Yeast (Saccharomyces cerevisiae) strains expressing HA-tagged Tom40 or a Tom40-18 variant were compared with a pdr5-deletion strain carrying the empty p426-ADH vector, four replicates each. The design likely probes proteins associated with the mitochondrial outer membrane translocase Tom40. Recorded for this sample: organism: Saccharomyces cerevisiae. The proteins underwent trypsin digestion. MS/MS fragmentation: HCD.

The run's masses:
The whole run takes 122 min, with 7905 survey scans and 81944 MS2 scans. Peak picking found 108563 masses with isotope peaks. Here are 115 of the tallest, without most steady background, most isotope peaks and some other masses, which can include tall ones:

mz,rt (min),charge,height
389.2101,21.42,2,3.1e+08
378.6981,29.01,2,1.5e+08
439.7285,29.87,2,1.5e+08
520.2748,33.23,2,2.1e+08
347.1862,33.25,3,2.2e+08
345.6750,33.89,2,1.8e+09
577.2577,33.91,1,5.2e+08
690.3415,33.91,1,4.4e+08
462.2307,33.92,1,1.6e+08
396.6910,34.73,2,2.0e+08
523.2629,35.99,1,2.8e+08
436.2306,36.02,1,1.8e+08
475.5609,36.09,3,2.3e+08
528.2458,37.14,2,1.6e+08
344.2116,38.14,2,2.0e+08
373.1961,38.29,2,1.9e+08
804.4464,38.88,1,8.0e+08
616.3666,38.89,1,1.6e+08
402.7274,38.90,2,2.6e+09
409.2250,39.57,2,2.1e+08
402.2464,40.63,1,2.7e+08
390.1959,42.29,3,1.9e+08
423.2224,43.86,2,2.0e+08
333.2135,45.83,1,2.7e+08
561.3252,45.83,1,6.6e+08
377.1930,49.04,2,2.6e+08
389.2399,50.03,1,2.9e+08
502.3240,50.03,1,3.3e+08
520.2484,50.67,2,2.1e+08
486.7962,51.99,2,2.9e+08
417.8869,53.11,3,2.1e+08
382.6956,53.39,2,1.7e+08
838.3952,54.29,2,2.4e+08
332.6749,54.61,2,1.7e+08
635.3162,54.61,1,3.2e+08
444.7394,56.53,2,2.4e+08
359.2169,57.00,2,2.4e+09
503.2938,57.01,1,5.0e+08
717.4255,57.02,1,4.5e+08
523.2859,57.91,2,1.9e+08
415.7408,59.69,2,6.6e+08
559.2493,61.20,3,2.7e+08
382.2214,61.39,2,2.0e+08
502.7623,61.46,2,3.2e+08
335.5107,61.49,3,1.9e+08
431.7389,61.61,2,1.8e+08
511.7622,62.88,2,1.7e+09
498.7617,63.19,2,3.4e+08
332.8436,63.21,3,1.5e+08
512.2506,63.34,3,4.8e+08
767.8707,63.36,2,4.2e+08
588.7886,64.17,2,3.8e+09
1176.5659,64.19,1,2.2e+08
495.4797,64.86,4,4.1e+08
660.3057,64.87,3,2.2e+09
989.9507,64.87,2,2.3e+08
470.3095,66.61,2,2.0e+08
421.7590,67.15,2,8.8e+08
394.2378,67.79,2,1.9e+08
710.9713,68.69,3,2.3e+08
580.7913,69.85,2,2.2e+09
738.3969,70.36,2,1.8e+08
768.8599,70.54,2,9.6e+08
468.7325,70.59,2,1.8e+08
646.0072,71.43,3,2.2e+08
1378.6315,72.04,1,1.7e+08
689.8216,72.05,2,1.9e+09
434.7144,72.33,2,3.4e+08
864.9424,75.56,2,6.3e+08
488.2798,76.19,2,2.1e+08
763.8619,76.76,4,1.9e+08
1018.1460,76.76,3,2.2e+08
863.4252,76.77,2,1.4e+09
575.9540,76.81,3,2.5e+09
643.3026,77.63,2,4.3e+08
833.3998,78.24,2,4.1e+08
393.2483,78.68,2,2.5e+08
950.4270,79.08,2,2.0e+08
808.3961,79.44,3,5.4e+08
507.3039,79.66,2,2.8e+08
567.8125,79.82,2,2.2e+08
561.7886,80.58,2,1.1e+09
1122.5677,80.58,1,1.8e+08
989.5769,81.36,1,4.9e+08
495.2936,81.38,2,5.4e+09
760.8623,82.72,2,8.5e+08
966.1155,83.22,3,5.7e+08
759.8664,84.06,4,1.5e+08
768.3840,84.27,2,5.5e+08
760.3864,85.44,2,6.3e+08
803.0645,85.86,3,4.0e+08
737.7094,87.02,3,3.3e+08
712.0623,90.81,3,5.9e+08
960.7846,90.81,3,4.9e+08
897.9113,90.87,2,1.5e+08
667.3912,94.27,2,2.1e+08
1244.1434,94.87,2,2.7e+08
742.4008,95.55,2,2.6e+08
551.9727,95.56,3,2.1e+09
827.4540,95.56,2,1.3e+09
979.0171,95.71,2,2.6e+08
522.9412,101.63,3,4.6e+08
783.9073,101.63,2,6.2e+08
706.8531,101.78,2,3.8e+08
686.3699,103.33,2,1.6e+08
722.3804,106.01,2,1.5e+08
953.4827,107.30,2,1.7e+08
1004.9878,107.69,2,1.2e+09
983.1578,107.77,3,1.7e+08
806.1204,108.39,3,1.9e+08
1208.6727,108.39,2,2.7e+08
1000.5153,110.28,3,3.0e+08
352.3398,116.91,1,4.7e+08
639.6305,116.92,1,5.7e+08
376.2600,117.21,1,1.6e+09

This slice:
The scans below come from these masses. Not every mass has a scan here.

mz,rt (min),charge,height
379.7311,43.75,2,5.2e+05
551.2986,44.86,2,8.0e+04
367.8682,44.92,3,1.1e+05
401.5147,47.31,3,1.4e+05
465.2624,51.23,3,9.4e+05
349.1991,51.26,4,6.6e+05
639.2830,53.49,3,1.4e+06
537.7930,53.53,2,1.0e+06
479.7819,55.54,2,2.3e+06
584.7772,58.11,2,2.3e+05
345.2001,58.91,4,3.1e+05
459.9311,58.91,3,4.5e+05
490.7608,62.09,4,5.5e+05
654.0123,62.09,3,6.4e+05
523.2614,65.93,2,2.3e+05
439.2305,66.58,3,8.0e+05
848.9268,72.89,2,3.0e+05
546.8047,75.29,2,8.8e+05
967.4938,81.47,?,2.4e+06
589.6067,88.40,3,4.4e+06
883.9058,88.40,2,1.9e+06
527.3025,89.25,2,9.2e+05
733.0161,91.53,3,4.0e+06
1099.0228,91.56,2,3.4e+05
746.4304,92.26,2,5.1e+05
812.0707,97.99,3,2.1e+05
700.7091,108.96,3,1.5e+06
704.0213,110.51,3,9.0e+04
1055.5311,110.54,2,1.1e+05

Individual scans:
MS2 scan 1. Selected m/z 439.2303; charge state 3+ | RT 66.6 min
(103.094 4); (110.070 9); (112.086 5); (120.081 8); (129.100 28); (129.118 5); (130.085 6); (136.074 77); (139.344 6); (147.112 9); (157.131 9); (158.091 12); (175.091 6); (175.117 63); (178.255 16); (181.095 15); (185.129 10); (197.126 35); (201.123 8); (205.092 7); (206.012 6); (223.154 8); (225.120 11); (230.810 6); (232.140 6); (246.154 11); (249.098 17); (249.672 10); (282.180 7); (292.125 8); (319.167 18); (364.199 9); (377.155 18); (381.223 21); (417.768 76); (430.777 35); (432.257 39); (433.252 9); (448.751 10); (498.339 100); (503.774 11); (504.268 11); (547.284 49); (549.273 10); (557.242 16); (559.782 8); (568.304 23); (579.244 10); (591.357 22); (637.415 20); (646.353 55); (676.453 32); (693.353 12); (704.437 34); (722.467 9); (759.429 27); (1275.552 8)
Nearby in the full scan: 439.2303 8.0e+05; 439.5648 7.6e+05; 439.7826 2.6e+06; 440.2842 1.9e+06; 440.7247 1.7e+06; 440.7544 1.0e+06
Best candidate: YQQHIVDLSGR (prob. 99%)
Matched peaks:
(103.094 4) (?); (110.070 9) (imm H); (112.086 5) (imm R-NH3); (120.081 8) (?); (129.100 28) (?); (129.118 5) (?); (130.085 6) (?); (136.074 77) (imm Y); (139.344 6) (?); (147.112 9) (?); (157.131 9) (?); (158.091 12) (y1-NH3); (175.091 6) (?); (175.117 63) (y1); (178.255 16) (?); (181.095 15) (?); (185.129 10) (?); (197.126 35) (?); (201.123 8) (?); (205.092 7) (?); (206.012 6) (?); (223.154 8) (?); (225.120 11) (?); (230.810 6) (?); (232.140 6) (y2); (246.154 11) (?); (249.098 17) (?); (249.672 10) (?); (282.180 7) (?); (292.125 8) (b2); (319.167 18) (y3); (364.199 9) (?); (377.155 18) (?); (381.223 21) (?); (417.768 76) (?); (430.777 35) (?); (432.257 39) (y4); (433.252 9) (?); (448.751 10) (y8²⁺); (498.339 100) (?); (503.774 11) (y9-H2O²⁺); (504.268 11) (y9-NH3²⁺); (547.284 49) (y5); (549.273 10) (?); (557.242 16) (b4); (559.782 8) (?); (568.304 23) (y10-NH3²⁺); (579.244 10) (?); (591.357 22) (?); (637.415 20) (?); (646.353 55) (y6); (676.453 32) (?); (693.353 12) (?); (704.437 34) (?); (722.467 9) (?); (759.429 27) (y7); (1275.552 8) (?)

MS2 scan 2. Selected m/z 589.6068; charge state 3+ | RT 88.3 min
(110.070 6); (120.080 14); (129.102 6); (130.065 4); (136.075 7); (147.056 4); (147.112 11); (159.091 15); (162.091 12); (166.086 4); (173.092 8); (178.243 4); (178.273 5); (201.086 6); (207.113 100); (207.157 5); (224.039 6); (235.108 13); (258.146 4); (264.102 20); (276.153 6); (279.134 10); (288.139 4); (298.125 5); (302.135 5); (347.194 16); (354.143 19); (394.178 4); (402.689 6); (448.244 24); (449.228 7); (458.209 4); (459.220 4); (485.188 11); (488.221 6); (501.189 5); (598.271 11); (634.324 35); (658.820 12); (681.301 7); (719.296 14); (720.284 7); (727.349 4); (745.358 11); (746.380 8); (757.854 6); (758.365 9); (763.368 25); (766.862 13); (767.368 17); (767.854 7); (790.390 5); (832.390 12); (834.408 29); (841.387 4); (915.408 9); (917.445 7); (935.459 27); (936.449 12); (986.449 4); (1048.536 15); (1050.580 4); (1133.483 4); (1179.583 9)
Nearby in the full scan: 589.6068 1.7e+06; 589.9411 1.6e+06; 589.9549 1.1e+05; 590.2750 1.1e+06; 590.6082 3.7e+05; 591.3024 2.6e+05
Best candidate: SFTDHMLTAEWTAEK (prob. 99%)
Matched peaks:
(110.070 6) (imm H); (120.080 14) (imm F); (129.102 6) (y1-H2O); (130.065 4) (?); (136.075 7) (?); (147.056 4) (?); (147.112 11) (y1); (159.091 15) (imm W); (162.091 12) (?); (166.086 4) (?); (173.092 8) (internal TA); (178.243 4) (?); (178.273 5) (?); (201.086 6) (?); (207.113 100) (a2); (207.157 5) (?); (224.039 6) (?); (235.108 13) (b2); (258.146 4) (y2-H2O); (264.102 20) (?); (276.153 6) (y2); (279.134 10) (?); (288.139 4) (?); (298.125 5) (?); (302.135 5) (internal TAE); (347.194 16) (y3); (354.143 19) (internal TDH); (394.178 4) (?); (402.689 6) (?); (448.244 24) (y4); (449.228 7) (?); (458.209 4) (b8-H2O²⁺); (459.220 4) (y8-H2O²⁺); (485.188 11) (internal TDHM); (488.221 6) (?); (501.189 5) (?); (598.271 11) (?); (634.324 35) (y5); (658.820 12) (y11²⁺); (681.301 7) (?); (719.296 14) (b6); (720.284 7) (?); (727.349 4) (?); (745.358 11) (y6-H2O); (746.380 8) (?); (757.854 6) (y13-H2O²⁺); (758.365 9) (?); (763.368 25) (y6); (766.862 13) (y13²⁺); (767.368 17) (y13²⁺ iso1); (767.854 7) (?); (790.390 5) (?); (832.390 12) (?); (834.408 29) (y7); (841.387 4) (?); (915.408 9) (b8-H2O); (917.445 7) (y8-H2O); (935.459 27) (y8); (936.449 12) (?); (986.449 4) (b9-H2O); (1048.536 15) (y9); (1050.580 4) (?); (1133.483 4) (b10); (1179.583 9) (y10)

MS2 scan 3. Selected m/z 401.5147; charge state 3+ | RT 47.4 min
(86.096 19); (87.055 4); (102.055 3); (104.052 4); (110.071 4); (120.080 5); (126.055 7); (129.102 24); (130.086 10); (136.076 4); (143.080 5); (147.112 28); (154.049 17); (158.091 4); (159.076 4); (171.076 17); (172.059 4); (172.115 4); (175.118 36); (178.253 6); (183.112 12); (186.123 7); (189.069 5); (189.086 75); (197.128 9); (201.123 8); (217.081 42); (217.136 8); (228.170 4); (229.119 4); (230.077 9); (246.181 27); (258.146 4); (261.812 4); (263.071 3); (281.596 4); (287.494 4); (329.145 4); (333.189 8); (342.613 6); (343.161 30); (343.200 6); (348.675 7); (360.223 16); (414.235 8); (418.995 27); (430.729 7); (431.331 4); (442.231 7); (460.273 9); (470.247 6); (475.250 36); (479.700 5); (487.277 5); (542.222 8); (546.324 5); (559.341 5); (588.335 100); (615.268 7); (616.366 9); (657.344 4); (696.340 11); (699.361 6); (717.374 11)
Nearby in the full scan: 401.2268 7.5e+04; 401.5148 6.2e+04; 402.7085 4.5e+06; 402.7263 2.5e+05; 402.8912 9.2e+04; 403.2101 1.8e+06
Best candidate: MIM[+15.9949]DPEHGTR (prob. 80%); M[+15.9949]IMDPEHGTR (prob. 5%)
Matched peaks, assuming the first:
(86.096 19) (imm L/I); (87.055 4) (?); (102.055 3) (imm E); (104.052 4) (imm M); (110.071 4) (imm H); (120.080 5) (?); (126.055 7) (?); (129.102 24) (?); (130.086 10) (?); (136.076 4) (?); (143.080 5) (?); (147.112 28) (?); (154.049 17) (?); (158.091 4) (y1-NH3); (159.076 4) (?); (171.076 17) (?); (172.059 4) (?); (172.115 4) (?); (175.118 36) (y1); (178.253 6) (?); (183.112 12) (?); (186.123 7) (?); (189.069 5) (?); (189.086 75) (?); (197.128 9) (?); (201.123 8) (?); (217.081 42) (?); (217.136 8) (a2); (228.170 4) (?); (229.119 4) (?); (230.077 9) (?); (246.181 27) (?); (258.146 4) (?); (261.812 4) (?); (263.071 3) (?); (281.596 4) (?); (287.494 4) (?); (329.145 4) (?); (333.189 8) (y3); (342.613 6) (?); (343.161 30) (?); (343.200 6) (?); (348.675 7) (y6²⁺); (360.223 16) (?); (414.235 8) (?); (418.995 27) (?); (430.729 7) (?); (431.331 4) (?); (442.231 7) (?); (460.273 9) (?); (470.247 6) (y4); (475.250 36) (?); (479.700 5) (y8²⁺); (487.277 5) (?); (542.222 8) (?); (546.324 5) (?); (559.341 5) (?); (588.335 100) (?); (615.268 7) (?); (616.366 9) (?); (657.344 4) (?); (696.340 11) (y6); (699.361 6) (?); (717.374 11) (?)

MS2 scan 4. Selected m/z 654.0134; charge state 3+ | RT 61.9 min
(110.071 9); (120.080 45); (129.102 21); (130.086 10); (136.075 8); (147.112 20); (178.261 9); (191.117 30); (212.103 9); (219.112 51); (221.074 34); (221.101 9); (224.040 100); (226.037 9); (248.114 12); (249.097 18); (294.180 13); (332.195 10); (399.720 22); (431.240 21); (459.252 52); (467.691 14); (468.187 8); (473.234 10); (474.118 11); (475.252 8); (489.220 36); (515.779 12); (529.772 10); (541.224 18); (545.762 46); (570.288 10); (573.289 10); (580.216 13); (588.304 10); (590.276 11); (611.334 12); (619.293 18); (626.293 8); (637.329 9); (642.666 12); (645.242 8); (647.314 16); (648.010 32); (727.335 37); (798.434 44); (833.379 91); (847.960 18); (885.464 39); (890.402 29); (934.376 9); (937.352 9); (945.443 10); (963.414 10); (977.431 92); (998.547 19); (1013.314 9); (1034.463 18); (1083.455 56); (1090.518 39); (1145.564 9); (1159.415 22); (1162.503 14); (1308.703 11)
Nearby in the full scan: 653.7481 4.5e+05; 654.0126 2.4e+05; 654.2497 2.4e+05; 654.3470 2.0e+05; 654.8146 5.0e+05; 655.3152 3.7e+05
Best candidate: QHGSNKPNVLSPIEPNTK (prob. 90%)
Matched peaks:
(110.071 9) (imm H); (120.080 45) (?); (129.102 21) (y1-H2O); (130.086 10) (y1-NH3); (136.075 8) (?); (147.112 20) (y1); (178.261 9) (?); (191.117 30) (?); (212.103 9) (?); (219.112 51) (?); (221.074 34) (?); (221.101 9) (?); (224.040 100) (?); (226.037 9) (?); (248.114 12) (b2-H2O); (249.097 18) (b2-NH3); (294.180 13) (?); (332.195 10) (?); (399.720 22) (y7²⁺); (431.240 21) (?); (459.252 52) (y4); (467.691 14) (?); (468.187 8) (?); (473.234 10) (b9-NH3²⁺); (474.118 11) (?); (475.252 8) (?); (489.220 36) (?); (515.779 12) (?); (529.772 10) (b10-NH3²⁺); (541.224 18) (?); (545.762 46) (?); (570.288 10) (y5-H2O); (573.289 10) (b11-NH3²⁺); (580.216 13) (?); (588.304 10) (?); (590.276 11) (?); (611.334 12) (?); (619.293 18) (?); (626.293 8) (?); (637.329 9) (?); (642.666 12) (?); (645.242 8) (?); (647.314 16) (?); (648.010 32) (parent-H2O³⁺); (727.335 37) (?); (798.434 44) (y7); (833.379 91) (?); (847.960 18) (y16²⁺); (885.464 39) (y8); (890.402 29) (?); (934.376 9) (?); (937.352 9) (?); (945.443 10) (b9-NH3); (963.414 10) (?); (977.431 92) (?); (998.547 19) (y9); (1013.314 9) (?); (1034.463 18) (?); (1083.455 56) (?); (1090.518 39) (?); (1145.564 9) (b11-NH3); (1159.415 22) (?); (1162.503 14) (?); (1308.703 11) (y12)

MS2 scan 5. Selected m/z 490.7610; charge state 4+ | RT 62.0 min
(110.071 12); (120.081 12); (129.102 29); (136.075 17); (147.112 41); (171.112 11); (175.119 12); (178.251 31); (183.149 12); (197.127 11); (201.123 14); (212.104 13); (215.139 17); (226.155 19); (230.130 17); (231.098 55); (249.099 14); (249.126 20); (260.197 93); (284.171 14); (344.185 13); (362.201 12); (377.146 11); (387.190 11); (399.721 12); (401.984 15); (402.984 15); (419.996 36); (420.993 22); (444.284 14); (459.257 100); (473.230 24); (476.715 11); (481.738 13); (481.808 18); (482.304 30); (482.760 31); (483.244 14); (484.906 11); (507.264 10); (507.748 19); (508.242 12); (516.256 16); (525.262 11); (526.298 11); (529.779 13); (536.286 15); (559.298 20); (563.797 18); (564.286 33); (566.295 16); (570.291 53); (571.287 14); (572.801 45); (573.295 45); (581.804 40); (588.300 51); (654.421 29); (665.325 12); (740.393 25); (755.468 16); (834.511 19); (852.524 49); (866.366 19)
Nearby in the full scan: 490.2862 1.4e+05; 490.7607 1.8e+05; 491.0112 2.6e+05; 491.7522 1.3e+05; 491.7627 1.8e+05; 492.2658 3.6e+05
Same neutral mass as scan 4, in a different charge state and at about the same time. Shared peaks include that scan's y1, y4 and y7²⁺.
Best candidate: QHGSNKPNVLSPIEPNTK (prob. 90%)
Matched peaks:
(110.071 12) (imm H); (120.081 12) (?); (129.102 29) (y1-H2O); (136.075 17) (?); (147.112 41) (y1); (171.112 11) (?); (175.119 12) (?); (178.251 31) (?); (183.149 12) (?); (197.127 11) (?); (201.123 14) (?); (212.104 13) (?); (215.139 17) (?); (226.155 19) (?); (230.130 17) (y4²⁺); (231.098 55) (?); (249.099 14) (b2-NH3); (249.126 20) (?); (260.197 93) (?); (284.171 14) (?); (344.185 13) (?); (362.201 12) (y3); (377.146 11) (?); (387.190 11) (?); (399.721 12) (y7²⁺); (401.984 15) (?); (402.984 15) (?); (419.996 36) (?); (420.993 22) (?); (444.284 14) (?); (459.257 100) (y4); (473.230 24) (b9-NH3²⁺); (476.715 11) (?); (481.738 13) (b9²⁺); (481.808 18) (?); (482.304 30) (?); (482.760 31) (?); (483.244 14) (?); (484.906 11) (?); (507.264 10) (?); (507.748 19) (?); (508.242 12) (?); (516.256 16) (?); (525.262 11) (?); (526.298 11) (?); (529.779 13) (b10-NH3²⁺); (536.286 15) (?); (559.298 20) (?); (563.797 18) (?); (564.286 33) (?); (566.295 16) (?); (570.291 53) (y5-H2O); (571.287 14) (?); (572.801 45) (b11-H2O²⁺); (573.295 45) (b11-NH3²⁺); (581.804 40) (b11²⁺); (588.300 51) (y5); (654.421 29) (?); (665.325 12) (?); (740.393 25) (?); (755.468 16) (?); (834.511 19) (?); (852.524 49) (?); (866.366 19) (?)

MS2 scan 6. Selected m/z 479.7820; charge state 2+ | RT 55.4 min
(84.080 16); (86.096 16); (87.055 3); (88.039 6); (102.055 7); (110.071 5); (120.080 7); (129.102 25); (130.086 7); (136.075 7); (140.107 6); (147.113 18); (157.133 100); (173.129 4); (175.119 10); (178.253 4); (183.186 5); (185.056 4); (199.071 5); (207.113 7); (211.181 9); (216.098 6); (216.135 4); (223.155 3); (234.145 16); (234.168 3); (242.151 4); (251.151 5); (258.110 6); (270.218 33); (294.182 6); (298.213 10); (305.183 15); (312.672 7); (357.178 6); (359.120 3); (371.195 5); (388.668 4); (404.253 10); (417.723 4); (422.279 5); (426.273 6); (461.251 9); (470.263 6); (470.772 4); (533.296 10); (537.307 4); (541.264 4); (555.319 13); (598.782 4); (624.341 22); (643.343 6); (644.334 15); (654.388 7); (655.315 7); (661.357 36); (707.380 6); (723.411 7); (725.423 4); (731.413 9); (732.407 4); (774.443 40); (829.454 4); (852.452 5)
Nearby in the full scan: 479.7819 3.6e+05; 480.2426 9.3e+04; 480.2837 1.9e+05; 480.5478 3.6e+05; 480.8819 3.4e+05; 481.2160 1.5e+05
Best candidate: AILQEKEK (prob. 98%)
Matched peaks:
(84.080 16) (imm K-NH3); (86.096 16) (imm L/I); (87.055 3) (?); (88.039 6) (?); (102.055 7) (imm E); (110.071 5) (?); (120.080 7) (?); (129.102 25) (y1-H2O); (130.086 7) (y1-NH3); (136.075 7) (?); (140.107 6) (?); (147.113 18) (y1); (157.133 100) (a2); (173.129 4) (?); (175.119 10) (?); (178.253 4) (?); (183.186 5) (?); (185.056 4) (?); (199.071 5) (?); (207.113 7) (?); (211.181 9) (?); (216.098 6) (?); (216.135 4) (?); (223.155 3) (?); (234.145 16) (?); (234.168 3) (?); (242.151 4) (internal LQ); (251.151 5) (?); (258.110 6) (internal QE); (270.218 33) (a3); (294.182 6) (?); (298.213 10) (b3); (305.183 15) (?); (312.672 7) (?); (357.178 6) (?); (359.120 3) (?); (371.195 5) (internal LQE); (388.668 4) (?); (404.253 10) (y3); (417.723 4) (?); (422.279 5) (?); (426.273 6) (b4); (461.251 9) (?); (470.263 6) (?); (470.772 4) (?); (533.296 10) (y4); (537.307 4) (b5-H2O); (541.264 4) (?); (555.319 13) (b5); (598.782 4) (?); (624.341 22) (?); (643.343 6) (y5-H2O); (644.334 15) (y5-NH3); (654.388 7) (?); (655.315 7) (?); (661.357 36) (y5); (707.380 6) (?); (723.411 7) (?); (725.423 4) (?); (731.413 9) (?); (732.407 4) (?); (774.443 40) (y6); (829.454 4) (?); (852.452 5) (?)
Another precursor seems to contribute: NEDNDEVSDKFK, charge 3, m/z 480.55; its peaks: y2 294.182, b3 359.120, y3 422.279, y5 624.341, y6 723.411, y7 852.452

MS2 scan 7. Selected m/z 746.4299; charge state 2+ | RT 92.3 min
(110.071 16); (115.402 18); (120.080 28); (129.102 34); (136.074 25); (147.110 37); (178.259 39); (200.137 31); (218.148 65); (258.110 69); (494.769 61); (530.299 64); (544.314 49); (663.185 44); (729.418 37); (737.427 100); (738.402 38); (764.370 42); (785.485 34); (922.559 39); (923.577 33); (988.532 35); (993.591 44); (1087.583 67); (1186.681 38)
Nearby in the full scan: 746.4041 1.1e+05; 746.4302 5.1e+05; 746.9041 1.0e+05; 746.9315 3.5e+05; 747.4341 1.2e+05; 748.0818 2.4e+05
Best candidate: EQLQAHILELVAK (prob. 90%)
Matched peaks:
(110.071 16) (imm H); (115.402 18) (?); (120.080 28) (?); (129.102 34) (y1-H2O); (136.074 25) (?); (147.110 37) (y1); (178.259 39) (?); (200.137 31) (y2-H2O); (218.148 65) (y2); (258.110 69) (b2); (494.769 61) (?); (530.299 64) (?); (544.314 49) (?); (663.185 44) (?); (729.418 37) (?); (737.427 100) (parent-H2O²⁺); (738.402 38) (?); (764.370 42) (?); (785.485 34) (?); (922.559 39) (y8); (923.577 33) (?); (988.532 35) (?); (993.591 44) (y9); (1087.583 67) (?); (1186.681 38) (?)

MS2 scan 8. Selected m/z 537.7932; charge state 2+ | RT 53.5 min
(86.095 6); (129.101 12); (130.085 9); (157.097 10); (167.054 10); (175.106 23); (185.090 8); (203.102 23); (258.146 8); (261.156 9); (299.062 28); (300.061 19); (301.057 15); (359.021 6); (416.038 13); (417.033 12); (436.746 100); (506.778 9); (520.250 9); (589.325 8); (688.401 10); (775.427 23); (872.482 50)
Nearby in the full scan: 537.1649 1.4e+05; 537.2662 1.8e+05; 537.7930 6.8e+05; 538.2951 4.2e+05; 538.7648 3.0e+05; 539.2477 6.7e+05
Best candidate: TTPSVNTINK (prob. 99%)
Matched peaks:
(86.095 6) (imm L/I); (129.101 12) (y1-H2O); (130.085 9) (y1-NH3); (157.097 10) (?); (167.054 10) (?); (175.106 23) (a2); (185.090 8) (b2-H2O); (203.102 23) (b2); (258.146 8) (?); (261.156 9) (y2); (299.062 28) (?); (300.061 19) (?); (301.057 15) (?); (359.021 6) (?); (416.038 13) (?); (417.033 12) (?); (436.746 100) (y8²⁺); (506.778 9) (?); (520.250 9) (?); (589.325 8) (y5); (688.401 10) (y6); (775.427 23) (y7); (872.482 50) (y8)

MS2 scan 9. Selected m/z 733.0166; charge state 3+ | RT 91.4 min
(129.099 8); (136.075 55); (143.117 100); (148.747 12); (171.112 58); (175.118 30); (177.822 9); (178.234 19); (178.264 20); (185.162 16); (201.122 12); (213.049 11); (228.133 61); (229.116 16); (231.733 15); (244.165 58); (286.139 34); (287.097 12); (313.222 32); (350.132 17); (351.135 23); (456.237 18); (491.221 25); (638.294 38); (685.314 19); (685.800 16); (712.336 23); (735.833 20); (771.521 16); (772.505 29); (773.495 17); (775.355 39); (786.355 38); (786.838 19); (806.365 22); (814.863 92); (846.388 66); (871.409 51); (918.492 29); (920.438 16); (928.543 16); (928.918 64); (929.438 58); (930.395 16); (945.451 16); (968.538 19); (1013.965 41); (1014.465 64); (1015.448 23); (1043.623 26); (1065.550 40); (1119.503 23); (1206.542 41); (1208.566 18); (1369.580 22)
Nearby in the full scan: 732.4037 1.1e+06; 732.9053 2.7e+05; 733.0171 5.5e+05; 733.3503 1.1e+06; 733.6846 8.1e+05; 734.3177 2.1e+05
Best candidate: AVGIDLGTTYSC[+71.0371]VAHFSNDR (prob. 90%)
Matched peaks:
(129.099 8) (?); (136.075 55) (imm Y); (143.117 100) (a2); (148.747 12) (?); (171.112 58) (b2); (175.118 30) (y1); (177.822 9) (?); (178.234 19) (?); (178.264 20) (?); (185.162 16) (?); (201.122 12) (?); (213.049 11) (?); (228.133 61) (b3); (229.116 16) (?); (231.733 15) (?); (244.165 58) (?); (286.139 34) (internal GID); (287.097 12) (?); (313.222 32) (?); (350.132 17) (?); (351.135 23) (?); (456.237 18) (b5); (491.221 25) (y4); (638.294 38) (y5); (685.314 19) (y11²⁺); (685.800 16) (?); (712.336 23) (?); (735.833 20) (y12²⁺); (771.521 16) (?); (772.505 29) (?); (773.495 17) (?); (775.355 39) (y6); (786.355 38) (y13²⁺); (786.838 19) (?); (806.365 22) (?); (814.863 92) (y14²⁺); (846.388 66) (y7); (871.409 51) (y15²⁺); (918.492 29) (?); (920.438 16) (?); (928.543 16) (?); (928.918 64) (y16²⁺); (929.438 58) (?); (930.395 16) (?); (945.451 16) (y8); (968.538 19) (?); (1013.965 41) (y18²⁺); (1014.465 64) (y18²⁺ iso1); (1015.448 23) (?); (1043.623 26) (?); (1065.550 40) (?); (1119.503 23) (y9); (1206.542 41) (y10); (1208.566 18) (?); (1369.580 22) (y11)

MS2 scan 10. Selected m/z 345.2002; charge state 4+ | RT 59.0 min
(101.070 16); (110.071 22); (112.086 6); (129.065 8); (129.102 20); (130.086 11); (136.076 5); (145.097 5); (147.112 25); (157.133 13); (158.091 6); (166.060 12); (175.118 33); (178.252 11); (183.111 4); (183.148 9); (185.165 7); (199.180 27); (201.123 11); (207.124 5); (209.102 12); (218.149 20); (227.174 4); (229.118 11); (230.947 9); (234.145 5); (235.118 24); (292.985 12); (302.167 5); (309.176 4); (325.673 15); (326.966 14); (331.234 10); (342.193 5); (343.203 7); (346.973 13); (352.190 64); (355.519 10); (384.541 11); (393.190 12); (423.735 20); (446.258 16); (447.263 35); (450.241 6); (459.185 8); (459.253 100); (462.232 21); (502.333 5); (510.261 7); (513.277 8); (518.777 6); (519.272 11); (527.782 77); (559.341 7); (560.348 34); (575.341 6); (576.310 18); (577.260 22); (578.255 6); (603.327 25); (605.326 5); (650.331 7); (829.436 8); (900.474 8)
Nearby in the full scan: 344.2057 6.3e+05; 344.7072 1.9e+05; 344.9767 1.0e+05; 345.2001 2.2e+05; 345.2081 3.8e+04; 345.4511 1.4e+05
Best candidate: LLPHASRPIMSR (prob. 99%)
Matched peaks:
(101.070 16) (?); (110.071 22) (imm H); (112.086 6) (imm R-NH3); (129.065 8) (?); (129.102 20) (?); (130.086 11) (?); (136.076 5) (?); (145.097 5) (?); (147.112 25) (?); (157.133 13) (?); (158.091 6) (y1-NH3); (166.060 12) (?); (175.118 33) (y1); (178.252 11) (?); (183.111 4) (?); (183.148 9) (?); (185.165 7) (?); (199.180 27) (a2); (201.123 11) (?); (207.124 5) (internal PH-CO); (209.102 12) (internal HA); (218.149 20) (?); (227.174 4) (b2); (229.118 11) (?); (230.947 9) (?); (234.145 5) (?); (235.118 24) (internal PH); (292.985 12) (?); (302.167 5) (y5²⁺); (309.176 4) (?); (325.673 15) (?); (326.966 14) (?); (331.234 10) (?); (342.193 5) (?); (343.203 7) (?); (346.973 13) (?); (352.190 64) (y9³⁺); (355.519 10) (?); (384.541 11) (y10³⁺); (393.190 12) (y3); (423.735 20) (y7²⁺); (446.258 16) (?); (447.263 35) (?); (450.241 6) (y8-H2O²⁺); (459.185 8) (?); (459.253 100) (y8²⁺); (462.232 21) (?); (502.333 5) (?); (510.261 7) (?); (513.277 8) (?); (518.777 6) (y9-H2O²⁺); (519.272 11) (y9-NH3²⁺); (527.782 77) (y9²⁺); (559.341 7) (?); (560.348 34) (?); (575.341 6) (?); (576.310 18) (y10²⁺); (577.260 22) (?); (578.255 6) (?); (603.327 25) (y5); (605.326 5) (?); (650.331 7) (?); (829.436 8) (y7-NH3); (900.474 8) (y8-NH3)

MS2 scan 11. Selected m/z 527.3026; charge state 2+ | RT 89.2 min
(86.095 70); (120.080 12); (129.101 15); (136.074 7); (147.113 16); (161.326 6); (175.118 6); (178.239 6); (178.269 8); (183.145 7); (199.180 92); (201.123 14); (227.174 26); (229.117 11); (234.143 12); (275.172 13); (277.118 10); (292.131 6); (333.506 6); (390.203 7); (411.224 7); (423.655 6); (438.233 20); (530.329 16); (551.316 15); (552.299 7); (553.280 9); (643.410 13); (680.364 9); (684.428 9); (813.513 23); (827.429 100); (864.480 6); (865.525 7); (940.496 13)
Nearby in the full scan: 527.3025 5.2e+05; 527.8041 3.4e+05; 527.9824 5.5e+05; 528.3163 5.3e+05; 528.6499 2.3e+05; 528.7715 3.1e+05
Best candidate: IIFEIYQK (prob. 99%)
Matched peaks:
(86.095 70) (imm L/I); (120.080 12) (imm F); (129.101 15) (y1-H2O); (136.074 7) (imm Y); (147.113 16) (y1); (161.326 6) (?); (175.118 6) (?); (178.239 6) (?); (178.269 8) (?); (183.145 7) (?); (199.180 92) (a2); (201.123 14) (?); (227.174 26) (b2); (229.117 11) (?); (234.143 12) (?); (275.172 13) (y2); (277.118 10) (internal FE); (292.131 6) (?); (333.506 6) (?); (390.203 7) (internal IFE); (411.224 7) (?); (423.655 6) (?); (438.233 20) (y3); (530.329 16) (?); (551.316 15) (y4); (552.299 7) (?); (553.280 9) (?); (643.410 13) (?); (680.364 9) (y5); (684.428 9) (?); (813.513 23) (?); (827.429 100) (y6); (864.480 6) (?); (865.525 7) (?); (940.496 13) (?)

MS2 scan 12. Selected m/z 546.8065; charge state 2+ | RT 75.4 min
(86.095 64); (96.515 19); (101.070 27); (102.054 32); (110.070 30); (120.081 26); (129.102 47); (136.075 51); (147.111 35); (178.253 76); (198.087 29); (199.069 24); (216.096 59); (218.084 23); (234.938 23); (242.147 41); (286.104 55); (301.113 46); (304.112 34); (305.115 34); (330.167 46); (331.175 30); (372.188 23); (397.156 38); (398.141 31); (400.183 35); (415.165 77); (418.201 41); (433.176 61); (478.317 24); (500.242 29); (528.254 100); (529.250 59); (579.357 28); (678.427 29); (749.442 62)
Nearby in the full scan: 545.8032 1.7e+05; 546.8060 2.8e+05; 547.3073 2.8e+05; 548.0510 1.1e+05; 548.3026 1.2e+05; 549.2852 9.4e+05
Best candidate: AGSQAVTFAIK (prob. 80%); other (prob. 20%)
Matched peaks:
(86.095 64) (imm L/I); (96.515 19) (?); (101.070 27) (a2); (102.054 32) (?); (110.070 30) (?); (120.081 26) (imm F); (129.102 47) (y1-H2O); (136.075 51) (?); (147.111 35) (y1); (178.253 76) (?); (198.087 29) (b3-H2O); (199.069 24) (?); (216.096 59) (b3); (218.084 23) (?); (234.938 23) (?); (242.147 41) (?); (286.104 55) (?); (301.113 46) (?); (304.112 34) (?); (305.115 34) (?); (330.167 46) (?); (331.175 30) (?); (372.188 23) (?); (397.156 38) (?); (398.141 31) (?); (400.183 35) (?); (415.165 77) (?); (418.201 41) (?); (433.176 61) (?); (478.317 24) (?); (500.242 29) (?); (528.254 100) (?); (529.250 59) (?); (579.357 28) (y5); (678.427 29) (y6); (749.442 62) (y7)

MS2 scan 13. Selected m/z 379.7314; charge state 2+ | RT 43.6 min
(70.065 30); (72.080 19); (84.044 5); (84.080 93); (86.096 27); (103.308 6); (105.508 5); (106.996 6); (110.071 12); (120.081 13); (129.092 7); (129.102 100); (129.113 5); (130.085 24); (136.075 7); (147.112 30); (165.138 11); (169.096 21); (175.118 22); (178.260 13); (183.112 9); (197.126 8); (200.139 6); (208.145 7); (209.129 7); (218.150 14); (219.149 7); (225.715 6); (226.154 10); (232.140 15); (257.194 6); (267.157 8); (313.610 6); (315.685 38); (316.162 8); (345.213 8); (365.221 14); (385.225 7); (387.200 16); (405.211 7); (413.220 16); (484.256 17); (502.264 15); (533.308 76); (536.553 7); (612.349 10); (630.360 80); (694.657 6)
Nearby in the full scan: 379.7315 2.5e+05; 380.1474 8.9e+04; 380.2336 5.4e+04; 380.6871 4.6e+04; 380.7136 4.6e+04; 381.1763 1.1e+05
Best candidate: KPPAFAK (prob. 98%)
Matched peaks:
(70.065 30) (imm P); (72.080 19) (?); (84.044 5) (?); (84.080 93) (imm K-NH3); (86.096 27) (?); (103.308 6) (?); (105.508 5) (?); (106.996 6) (?); (110.071 12) (?); (120.081 13) (imm F); (129.092 7) (?); (129.102 100) (y1-H2O); (129.113 5) (?); (130.085 24) (y1-NH3); (136.075 7) (?); (147.112 30) (y1); (165.138 11) (?); (169.096 21) (internal PA); (175.118 22) (?); (178.260 13) (?); (183.112 9) (?); (197.126 8) (?); (200.139 6) (y2-H2O); (208.145 7) (b2-H2O); (209.129 7) (b2-NH3); (218.150 14) (y2); (219.149 7) (?); (225.715 6) (?); (226.154 10) (b2); (232.140 15) (?); (257.194 6) (?); (267.157 8) (y5²⁺); (313.610 6) (?); (315.685 38) (y6²⁺); (316.162 8) (internal PAF); (345.213 8) (?); (365.221 14) (y3); (385.225 7) (?); (387.200 16) (internal PAFA); (405.211 7) (?); (413.220 16) (internal PPAF); (484.256 17) (internal PPAFA); (502.264 15) (?); (533.308 76) (y5); (536.553 7) (?); (612.349 10) (b6); (630.360 80) (y6); (694.657 6) (?)

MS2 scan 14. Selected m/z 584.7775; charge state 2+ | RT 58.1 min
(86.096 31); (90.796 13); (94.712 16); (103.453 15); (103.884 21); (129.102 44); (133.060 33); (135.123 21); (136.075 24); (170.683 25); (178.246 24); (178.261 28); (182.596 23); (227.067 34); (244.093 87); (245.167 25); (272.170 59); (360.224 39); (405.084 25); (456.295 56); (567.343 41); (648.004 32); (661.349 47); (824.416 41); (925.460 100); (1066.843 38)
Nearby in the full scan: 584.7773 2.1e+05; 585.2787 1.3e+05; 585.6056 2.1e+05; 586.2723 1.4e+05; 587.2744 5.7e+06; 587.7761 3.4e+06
Best candidate: DQTYDSVVNK (prob. 90%)
Matched peaks:
(86.096 31) (?); (90.796 13) (?); (94.712 16) (?); (103.453 15) (?); (103.884 21) (?); (129.102 44) (y1-H2O); (133.060 33) (?); (135.123 21) (?); (136.075 24) (imm Y); (170.683 25) (?); (178.246 24) (?); (178.261 28) (?); (182.596 23) (?); (227.067 34) (b2-NH3); (244.093 87) (b2); (245.167 25) (?); (272.170 59) (?); (360.224 39) (y3); (405.084 25) (?); (456.295 56) (?); (567.343 41) (?); (648.004 32) (?); (661.349 47) (y6); (824.416 41) (y7); (925.460 100) (y8); (1066.843 38) (?)

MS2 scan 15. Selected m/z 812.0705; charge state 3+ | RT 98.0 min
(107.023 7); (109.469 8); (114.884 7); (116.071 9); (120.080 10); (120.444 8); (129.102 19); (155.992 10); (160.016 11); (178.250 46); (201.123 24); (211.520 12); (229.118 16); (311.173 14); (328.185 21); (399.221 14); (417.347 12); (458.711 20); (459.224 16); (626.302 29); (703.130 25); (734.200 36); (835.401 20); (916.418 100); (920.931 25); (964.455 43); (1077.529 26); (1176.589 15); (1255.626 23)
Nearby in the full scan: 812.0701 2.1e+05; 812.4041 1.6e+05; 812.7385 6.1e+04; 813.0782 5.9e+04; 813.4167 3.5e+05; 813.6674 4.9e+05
Best candidate: KDEFPFALEVQTLPQTC[+71.0371]DGPK (prob. 60%); other (prob. 40%)
Matched peaks:
(107.023 7) (?); (109.469 8) (?); (114.884 7) (?); (116.071 9) (?); (120.080 10) (imm F); (120.444 8) (?); (129.102 19) (y1-H2O); (155.992 10) (?); (160.016 11) (?); (178.250 46) (?); (201.123 24) (?); (211.520 12) (?); (229.118 16) (?); (311.173 14) (?); (328.185 21) (?); (399.221 14) (?); (417.347 12) (?); (458.711 20) (y8²⁺); (459.224 16) (?); (626.302 29) (?); (703.130 25) (?); (734.200 36) (?); (835.401 20) (b7); (916.418 100) (y8); (920.931 25) (?); (964.455 43) (?); (1077.529 26) (b9); (1176.589 15) (b10); (1255.626 23) (?)

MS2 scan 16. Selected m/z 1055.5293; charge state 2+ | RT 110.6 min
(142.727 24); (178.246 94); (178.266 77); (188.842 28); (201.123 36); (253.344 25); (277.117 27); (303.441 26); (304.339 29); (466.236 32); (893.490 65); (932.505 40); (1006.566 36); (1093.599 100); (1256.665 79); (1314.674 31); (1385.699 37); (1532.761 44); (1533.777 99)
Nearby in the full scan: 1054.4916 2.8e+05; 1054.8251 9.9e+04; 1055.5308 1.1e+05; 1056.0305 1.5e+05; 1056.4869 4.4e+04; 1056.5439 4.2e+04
Best candidate: TVTEFFEYSINSILYQR (prob. 99%)
Matched peaks:
(142.727 24) (?); (178.246 94) (?); (178.266 77) (?); (188.842 28) (?); (201.123 36) (b2); (253.344 25) (?); (277.117 27) (internal EF); (303.441 26) (?); (304.339 29) (?); (466.236 32) (y3); (893.490 65) (y7); (932.505 40) (?); (1006.566 36) (y8); (1093.599 100) (y9); (1256.665 79) (y10); (1314.674 31) (?); (1385.699 37) (y11); (1532.761 44) (y12); (1533.777 99) (?)

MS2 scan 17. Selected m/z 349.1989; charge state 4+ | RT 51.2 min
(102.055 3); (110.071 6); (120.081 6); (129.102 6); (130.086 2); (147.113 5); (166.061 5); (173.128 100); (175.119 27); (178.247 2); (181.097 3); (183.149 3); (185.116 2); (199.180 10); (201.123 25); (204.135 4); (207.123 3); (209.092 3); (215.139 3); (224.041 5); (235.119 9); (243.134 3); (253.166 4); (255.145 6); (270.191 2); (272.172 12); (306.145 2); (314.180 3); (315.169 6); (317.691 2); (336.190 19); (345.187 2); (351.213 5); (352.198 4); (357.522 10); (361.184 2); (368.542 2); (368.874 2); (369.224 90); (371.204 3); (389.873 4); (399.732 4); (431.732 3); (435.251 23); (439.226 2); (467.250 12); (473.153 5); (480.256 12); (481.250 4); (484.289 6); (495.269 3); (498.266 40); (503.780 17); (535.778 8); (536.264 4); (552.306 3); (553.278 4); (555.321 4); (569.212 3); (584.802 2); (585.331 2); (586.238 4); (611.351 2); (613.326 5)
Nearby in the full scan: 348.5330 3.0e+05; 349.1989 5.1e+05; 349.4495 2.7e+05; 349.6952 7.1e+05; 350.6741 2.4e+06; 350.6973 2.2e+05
Against scan 10, the neutral mass is about 15.99 Da heavier. Recurring here: scan 10's y1. Moved by the same mass, divided by the ion's charge: that scan's y7²⁺ to 431.732, y8²⁺ to 467.250, y9²⁺ to 535.778, y9³⁺ to 357.522, y10³⁺ to 389.873.
Best candidate: LLPHASRPIM[+15.9949]SR (prob. 90%)
Matched peaks:
(102.055 3) (?); (110.071 6) (imm H); (120.081 6) (?); (129.102 6) (?); (130.086 2) (?); (147.113 5) (?); (166.061 5) (?); (173.128 100) (?); (175.119 27) (y1); (178.247 2) (?); (181.097 3) (?); (183.149 3) (?); (185.116 2) (?); (199.180 10) (a2); (201.123 25) (?); (204.135 4) (?); (207.123 3) (?); (209.092 3) (?); (215.139 3) (?); (224.041 5) (?); (235.119 9) (?); (243.134 3) (?); (253.166 4) (?); (255.145 6) (?); (270.191 2) (?); (272.172 12) (?); (306.145 2) (?); (314.180 3) (?); (315.169 6) (?); (317.691 2) (?); (336.190 19) (?); (345.187 2) (y3-CH4SO); (351.213 5) (?); (352.198 4) (?); (357.522 10) (y9³⁺); (361.184 2) (?); (368.542 2) (?); (368.874 2) (?); (369.224 90) (?); (371.204 3) (?); (389.873 4) (y10³⁺); (399.732 4) (y7-CH4SO²⁺); (431.732 3) (y7²⁺); (435.251 23) (y8-CH4SO²⁺); (439.226 2) (?); (467.250 12) (y8²⁺); (473.153 5) (?); (480.256 12) (?); (481.250 4) (?); (484.289 6) (?); (495.269 3) (?); (498.266 40) (?); (503.780 17) (y9-CH4SO²⁺); (535.778 8) (y9²⁺); (536.264 4) (?); (552.306 3) (?); (553.278 4) (?); (555.321 4) (y5-CH4SO); (569.212 3) (?); (584.802 2) (?); (585.331 2) (?); (586.238 4) (?); (611.351 2) (?); (613.326 5) (?)

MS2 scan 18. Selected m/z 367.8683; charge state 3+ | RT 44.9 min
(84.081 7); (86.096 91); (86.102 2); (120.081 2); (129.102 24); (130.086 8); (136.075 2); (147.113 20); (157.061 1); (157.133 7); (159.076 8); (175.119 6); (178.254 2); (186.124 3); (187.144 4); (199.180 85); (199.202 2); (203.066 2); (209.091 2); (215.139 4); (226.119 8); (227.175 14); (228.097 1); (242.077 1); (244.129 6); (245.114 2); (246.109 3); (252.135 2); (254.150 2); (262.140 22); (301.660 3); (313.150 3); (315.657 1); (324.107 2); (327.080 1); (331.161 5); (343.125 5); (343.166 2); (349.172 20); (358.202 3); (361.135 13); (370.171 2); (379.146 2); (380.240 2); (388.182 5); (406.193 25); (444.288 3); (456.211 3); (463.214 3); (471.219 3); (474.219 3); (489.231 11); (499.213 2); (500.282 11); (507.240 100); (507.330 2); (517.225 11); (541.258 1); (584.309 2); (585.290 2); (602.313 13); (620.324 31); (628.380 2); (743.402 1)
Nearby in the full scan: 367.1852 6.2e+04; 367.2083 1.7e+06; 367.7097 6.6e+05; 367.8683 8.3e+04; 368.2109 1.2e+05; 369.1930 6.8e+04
Best candidate: RLTEKPDDK (prob. 99%)
Matched peaks:
(84.081 7) (imm K-NH3); (86.096 91) (imm L/I); (86.102 2) (?); (120.081 2) (?); (129.102 24) (y1-H2O); (130.086 8) (y1-NH3); (136.075 2) (?); (147.113 20) (y1); (157.061 1) (?); (157.133 7) (?); (159.076 8) (?); (175.119 6) (?); (178.254 2) (?); (186.124 3) (b3²⁺); (187.144 4) (?); (199.180 85) (?); (199.202 2) (?); (203.066 2) (?); (209.091 2) (?); (215.139 4) (?); (226.119 8) (?); (227.175 14) (?); (228.097 1) (?); (242.077 1) (?); (244.129 6) (y2-H2O); (245.114 2) (y2-NH3); (246.109 3) (?); (252.135 2) (?); (254.150 2) (?); (262.140 22) (y2); (301.660 3) (y5²⁺); (313.150 3) (?); (315.657 1) (?); (324.107 2) (?); (327.080 1) (?); (331.161 5) (?); (343.125 5) (?); (343.166 2) (?); (349.172 20) (?); (358.202 3) (?); (361.135 13) (?); (370.171 2) (?); (379.146 2) (?); (380.240 2) (?); (388.182 5) (?); (406.193 25) (?); (444.288 3) (?); (456.211 3) (y4-H2O); (463.214 3) (?); (471.219 3) (?); (474.219 3) (y4); (489.231 11) (?); (499.213 2) (?); (500.282 11) (b4); (507.240 100) (?); (507.330 2) (?); (517.225 11) (?); (541.258 1) (?); (584.309 2) (y5-H2O); (585.290 2) (y5-NH3); (602.313 13) (y5); (620.324 31) (?); (628.380 2) (b5); (743.402 1) (?)

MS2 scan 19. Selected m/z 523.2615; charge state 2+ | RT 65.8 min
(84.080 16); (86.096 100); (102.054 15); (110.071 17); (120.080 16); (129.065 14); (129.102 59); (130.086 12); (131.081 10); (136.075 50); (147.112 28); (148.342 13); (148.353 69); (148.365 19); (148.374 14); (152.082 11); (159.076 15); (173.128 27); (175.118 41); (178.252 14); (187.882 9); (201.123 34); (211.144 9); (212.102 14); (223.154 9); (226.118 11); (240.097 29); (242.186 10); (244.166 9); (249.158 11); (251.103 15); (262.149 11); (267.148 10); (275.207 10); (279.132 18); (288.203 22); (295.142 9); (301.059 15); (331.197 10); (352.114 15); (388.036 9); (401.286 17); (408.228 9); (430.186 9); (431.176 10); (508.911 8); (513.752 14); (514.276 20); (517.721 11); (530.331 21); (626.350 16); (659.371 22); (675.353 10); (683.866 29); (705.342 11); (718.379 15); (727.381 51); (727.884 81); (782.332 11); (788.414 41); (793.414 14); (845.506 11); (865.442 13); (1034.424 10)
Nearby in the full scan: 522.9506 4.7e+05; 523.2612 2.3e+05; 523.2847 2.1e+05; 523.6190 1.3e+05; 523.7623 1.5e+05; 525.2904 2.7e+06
Best candidate: EQEEELLR (prob. 95%)
Matched peaks:
(84.080 16) (?); (86.096 100) (imm L/I); (102.054 15) (a1); (110.071 17) (?); (120.080 16) (?); (129.065 14) (?); (129.102 59) (?); (130.086 12) (?); (131.081 10) (?); (136.075 50) (?); (147.112 28) (?); (148.342 13) (?); (148.353 69) (?); (148.365 19) (?); (148.374 14) (?); (152.082 11) (?); (159.076 15) (?); (173.128 27) (?); (175.118 41) (y1); (178.252 14) (?); (187.882 9) (?); (201.123 34) (?); (211.144 9) (?); (212.102 14) (?); (223.154 9) (?); (226.118 11) (?); (240.097 29) (b2-H2O); (242.186 10) (?); (244.166 9) (?); (249.158 11) (?); (251.103 15) (?); (262.149 11) (?); (267.148 10) (?); (275.207 10) (?); (279.132 18) (?); (288.203 22) (y2); (295.142 9) (?); (301.059 15) (?); (331.197 10) (?); (352.114 15) (?); (388.036 9) (?); (401.286 17) (y3); (408.228 9) (?); (430.186 9) (?); (431.176 10) (?); (508.911 8) (?); (513.752 14) (?); (514.276 20) (?); (517.721 11) (?); (530.331 21) (y4); (626.350 16) (?); (659.371 22) (y5); (675.353 10) (?); (683.866 29) (?); (705.342 11) (?); (718.379 15) (?); (727.381 51) (?); (727.884 81) (?); (782.332 11) (?); (788.414 41) (y6); (793.414 14) (?); (845.506 11) (?); (865.442 13) (?); (1034.424 10) (?)

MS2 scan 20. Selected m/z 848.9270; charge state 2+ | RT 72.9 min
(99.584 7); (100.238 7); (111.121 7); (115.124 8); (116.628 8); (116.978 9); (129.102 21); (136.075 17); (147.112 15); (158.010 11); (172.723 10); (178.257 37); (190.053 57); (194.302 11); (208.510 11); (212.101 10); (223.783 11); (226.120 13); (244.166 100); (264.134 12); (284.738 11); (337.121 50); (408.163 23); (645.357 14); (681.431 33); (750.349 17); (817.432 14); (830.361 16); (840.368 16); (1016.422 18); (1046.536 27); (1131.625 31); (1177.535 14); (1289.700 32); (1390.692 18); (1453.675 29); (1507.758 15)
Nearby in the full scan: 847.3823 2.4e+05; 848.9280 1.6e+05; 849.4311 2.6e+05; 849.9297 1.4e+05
Best candidate: [+42.0106]-M[+15.9949]FASAGQQHPQIVPK (prob. 99%)
Matched peaks:
(99.584 7) (?); (100.238 7) (?); (111.121 7) (?); (115.124 8) (?); (116.628 8) (?); (116.978 9) (?); (129.102 21) (y1-H2O); (136.075 17) (?); (147.112 15) (y1); (158.010 11) (?); (172.723 10) (?); (178.257 37) (?); (190.053 57) (b1); (194.302 11) (?); (208.510 11) (?); (212.101 10) (?); (223.783 11) (?); (226.120 13) (internal PQ); (244.166 100) (y2); (264.134 12) (?); (284.738 11) (?); (337.121 50) (b2); (408.163 23) (b3); (645.357 14) (y12²⁺); (681.431 33) (y6); (750.349 17) (?); (817.432 14) (?); (830.361 16) (?); (840.368 16) (?); (1016.422 18) (b9); (1046.536 27) (?); (1131.625 31) (y10); (1177.535 14) (b11-CH4SO); (1289.700 32) (y12); (1390.692 18) (?); (1453.675 29) (b13); (1507.758 15) (?)

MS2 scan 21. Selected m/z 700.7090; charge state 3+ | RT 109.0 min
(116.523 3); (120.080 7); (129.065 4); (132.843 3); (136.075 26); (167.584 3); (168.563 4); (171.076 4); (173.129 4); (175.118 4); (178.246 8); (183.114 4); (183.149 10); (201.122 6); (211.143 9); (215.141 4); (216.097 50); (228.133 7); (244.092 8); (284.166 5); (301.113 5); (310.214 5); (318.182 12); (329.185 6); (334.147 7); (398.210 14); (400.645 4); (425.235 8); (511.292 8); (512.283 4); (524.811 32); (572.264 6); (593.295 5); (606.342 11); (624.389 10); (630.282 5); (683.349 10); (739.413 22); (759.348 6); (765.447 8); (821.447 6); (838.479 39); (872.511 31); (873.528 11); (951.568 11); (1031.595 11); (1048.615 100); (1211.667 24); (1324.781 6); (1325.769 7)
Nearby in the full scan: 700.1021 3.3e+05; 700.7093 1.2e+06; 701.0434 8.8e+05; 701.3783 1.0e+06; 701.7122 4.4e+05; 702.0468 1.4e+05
Best candidate: TNLNEGFLYPIVDLLNHK (prob. 99%)
Matched peaks:
(116.523 3) (?); (120.080 7) (imm F); (129.065 4) (?); (132.843 3) (?); (136.075 26) (imm Y); (167.584 3) (?); (168.563 4) (?); (171.076 4) (?); (173.129 4) (?); (175.118 4) (?); (178.246 8) (?); (183.114 4) (?); (183.149 10) (internal PI-CO); (201.122 6) (?); (211.143 9) (internal PI); (215.141 4) (?); (216.097 50) (b2); (228.133 7) (internal NL); (244.092 8) (internal NE); (284.166 5) (y2); (301.113 5) (internal NEG); (310.214 5) (internal PIV); (318.182 12) (internal GFL); (329.185 6) (b3); (334.147 7) (?); (398.210 14) (y3); (400.645 4) (?); (425.235 8) (?); (511.292 8) (y4); (512.283 4) (?); (524.811 32) (y9²⁺); (572.264 6) (b5); (593.295 5) (?); (606.342 11) (y10²⁺); (624.389 10) (y5); (630.282 5) (?); (683.349 10) (?); (739.413 22) (y6); (759.348 6) (?); (765.447 8) (?); (821.447 6) (y7-NH3); (838.479 39) (y7); (872.511 31) (?); (873.528 11) (?); (951.568 11) (y8); (1031.595 11) (y9-NH3); (1048.615 100) (y9); (1211.667 24) (y10); (1324.781 6) (y11); (1325.769 7) (?)

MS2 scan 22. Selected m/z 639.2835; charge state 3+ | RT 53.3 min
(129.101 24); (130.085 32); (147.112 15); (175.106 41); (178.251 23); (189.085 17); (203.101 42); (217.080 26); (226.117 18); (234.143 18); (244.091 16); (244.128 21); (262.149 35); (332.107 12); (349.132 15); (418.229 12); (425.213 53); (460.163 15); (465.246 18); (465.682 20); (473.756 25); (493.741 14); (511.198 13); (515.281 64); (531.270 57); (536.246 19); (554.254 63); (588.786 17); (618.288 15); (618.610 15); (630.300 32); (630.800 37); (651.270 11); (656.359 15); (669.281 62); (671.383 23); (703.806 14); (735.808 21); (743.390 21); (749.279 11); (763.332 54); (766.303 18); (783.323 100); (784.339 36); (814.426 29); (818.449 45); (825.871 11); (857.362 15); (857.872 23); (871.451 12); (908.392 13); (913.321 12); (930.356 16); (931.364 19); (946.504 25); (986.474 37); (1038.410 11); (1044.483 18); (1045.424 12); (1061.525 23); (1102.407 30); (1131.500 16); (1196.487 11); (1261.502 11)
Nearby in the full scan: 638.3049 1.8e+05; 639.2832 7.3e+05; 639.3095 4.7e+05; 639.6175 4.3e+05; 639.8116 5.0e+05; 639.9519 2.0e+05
Best candidate: TTDKPLSAGDM[+15.9949]NDEYSR (prob. 99%)
Matched peaks:
(129.101 24) (?); (130.085 32) (?); (147.112 15) (?); (175.106 41) (a2); (178.251 23) (?); (189.085 17) (internal TD-CO); (203.101 42) (b2); (217.080 26) (internal TD); (226.117 18) (?); (234.143 18) (?); (244.091 16) (internal AGD); (244.128 21) (internal DK); (262.149 35) (y2); (332.107 12) (?); (349.132 15) (?); (418.229 12) (?); (425.213 53) (y3); (460.163 15) (?); (465.246 18) (?); (465.682 20) (y7²⁺); (473.756 25) (?); (493.741 14) (b10²⁺); (511.198 13) (?); (515.281 64) (?); (531.270 57) (?); (536.246 19) (y4-H2O); (554.254 63) (y4); (588.786 17) (?); (618.288 15) (?); (618.610 15) (?); (630.300 32) (?); (630.800 37) (?); (651.270 11) (y5-H2O); (656.359 15) (b6); (669.281 62) (y5); (671.383 23) (?); (703.806 14) (y13-CH4SO²⁺); (735.808 21) (y13²⁺); (743.390 21) (b7); (749.279 11) (?); (763.332 54) (?); (766.303 18) (y6-NH3); (783.323 100) (y6); (784.339 36) (?); (814.426 29) (b8); (818.449 45) (?); (825.871 11) (?); (857.362 15) (y15²⁺); (857.872 23) (?); (871.451 12) (b9); (908.392 13) (?); (913.321 12) (?); (930.356 16) (y7); (931.364 19) (?); (946.504 25) (?); (986.474 37) (b10); (1038.410 11) (y9-CH4SO); (1044.483 18) (?); (1045.424 12) (?); (1061.525 23) (?); (1102.407 30) (y9); (1131.500 16) (?); (1196.487 11) (?); (1261.502 11) (?)

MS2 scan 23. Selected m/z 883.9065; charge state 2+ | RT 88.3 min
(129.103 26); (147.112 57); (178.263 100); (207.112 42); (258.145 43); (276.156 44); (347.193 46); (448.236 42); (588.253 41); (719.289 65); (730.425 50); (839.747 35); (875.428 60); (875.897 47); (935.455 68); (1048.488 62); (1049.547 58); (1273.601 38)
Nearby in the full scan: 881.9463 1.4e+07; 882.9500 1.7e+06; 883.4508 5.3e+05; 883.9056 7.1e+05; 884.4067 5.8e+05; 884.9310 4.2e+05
Same neutral mass as scan 2, in a different charge state and at about the same time. Recurring here: scan 2's b6, y1, y2, y3, y4 and y8.
Best candidate: SFTDHMLTAEWTAEK (prob. 99%)
Matched peaks:
(129.103 26) (y1-H2O); (147.112 57) (y1); (178.263 100) (?); (207.112 42) (a2); (258.145 43) (y2-H2O); (276.156 44) (y2); (347.193 46) (y3); (448.236 42) (y4); (588.253 41) (b5); (719.289 65) (b6); (730.425 50) (?); (839.747 35) (?); (875.428 60) (?); (875.897 47) (?); (935.455 68) (y8); (1048.488 62) (?); (1049.547 58) (?); (1273.601 38) (?)

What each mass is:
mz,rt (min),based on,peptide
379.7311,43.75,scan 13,KPPAFAK
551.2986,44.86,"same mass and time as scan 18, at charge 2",RLTEKPDDK
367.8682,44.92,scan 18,RLTEKPDDK
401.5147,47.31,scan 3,MIM[+15.9949]DPEHGTR (site uncertain)
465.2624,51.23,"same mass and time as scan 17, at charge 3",LLPHASRPIM[+15.9949]SR
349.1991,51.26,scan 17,LLPHASRPIM[+15.9949]SR
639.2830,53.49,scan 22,TTDKPLSAGDM[+15.9949]NDEYSR
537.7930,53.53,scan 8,TTPSVNTINK
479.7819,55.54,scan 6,AILQEKEK
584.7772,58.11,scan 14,DQTYDSVVNK
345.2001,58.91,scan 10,LLPHASRPIMSR
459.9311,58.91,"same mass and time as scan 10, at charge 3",LLPHASRPIMSR
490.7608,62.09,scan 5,QHGSNKPNVLSPIEPNTK
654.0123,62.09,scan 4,QHGSNKPNVLSPIEPNTK
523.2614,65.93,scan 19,EQEEELLR
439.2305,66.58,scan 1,YQQHIVDLSGR
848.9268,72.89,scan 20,[+42.0106]-M[+15.9949]FASAGQQHPQIVPK
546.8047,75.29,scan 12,AGSQAVTFAIK (uncertain)
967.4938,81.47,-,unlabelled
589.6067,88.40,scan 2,SFTDHMLTAEWTAEK
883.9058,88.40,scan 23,SFTDHMLTAEWTAEK
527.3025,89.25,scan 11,IIFEIYQK
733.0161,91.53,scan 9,AVGIDLGTTYSC[+71.0371]VAHFSNDR
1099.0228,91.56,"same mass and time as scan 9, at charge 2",AVGIDLGTTYSC[+71.0371]VAHFSNDR
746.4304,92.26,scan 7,EQLQAHILELVAK
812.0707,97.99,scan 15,KDEFPFALEVQTLPQTC[+71.0371]DGPK (uncertain)
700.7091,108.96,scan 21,TNLNEGFLYPIVDLLNHK
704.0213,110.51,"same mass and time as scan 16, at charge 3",TVTEFFEYSINSILYQR
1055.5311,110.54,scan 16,TVTEFFEYSINSILYQR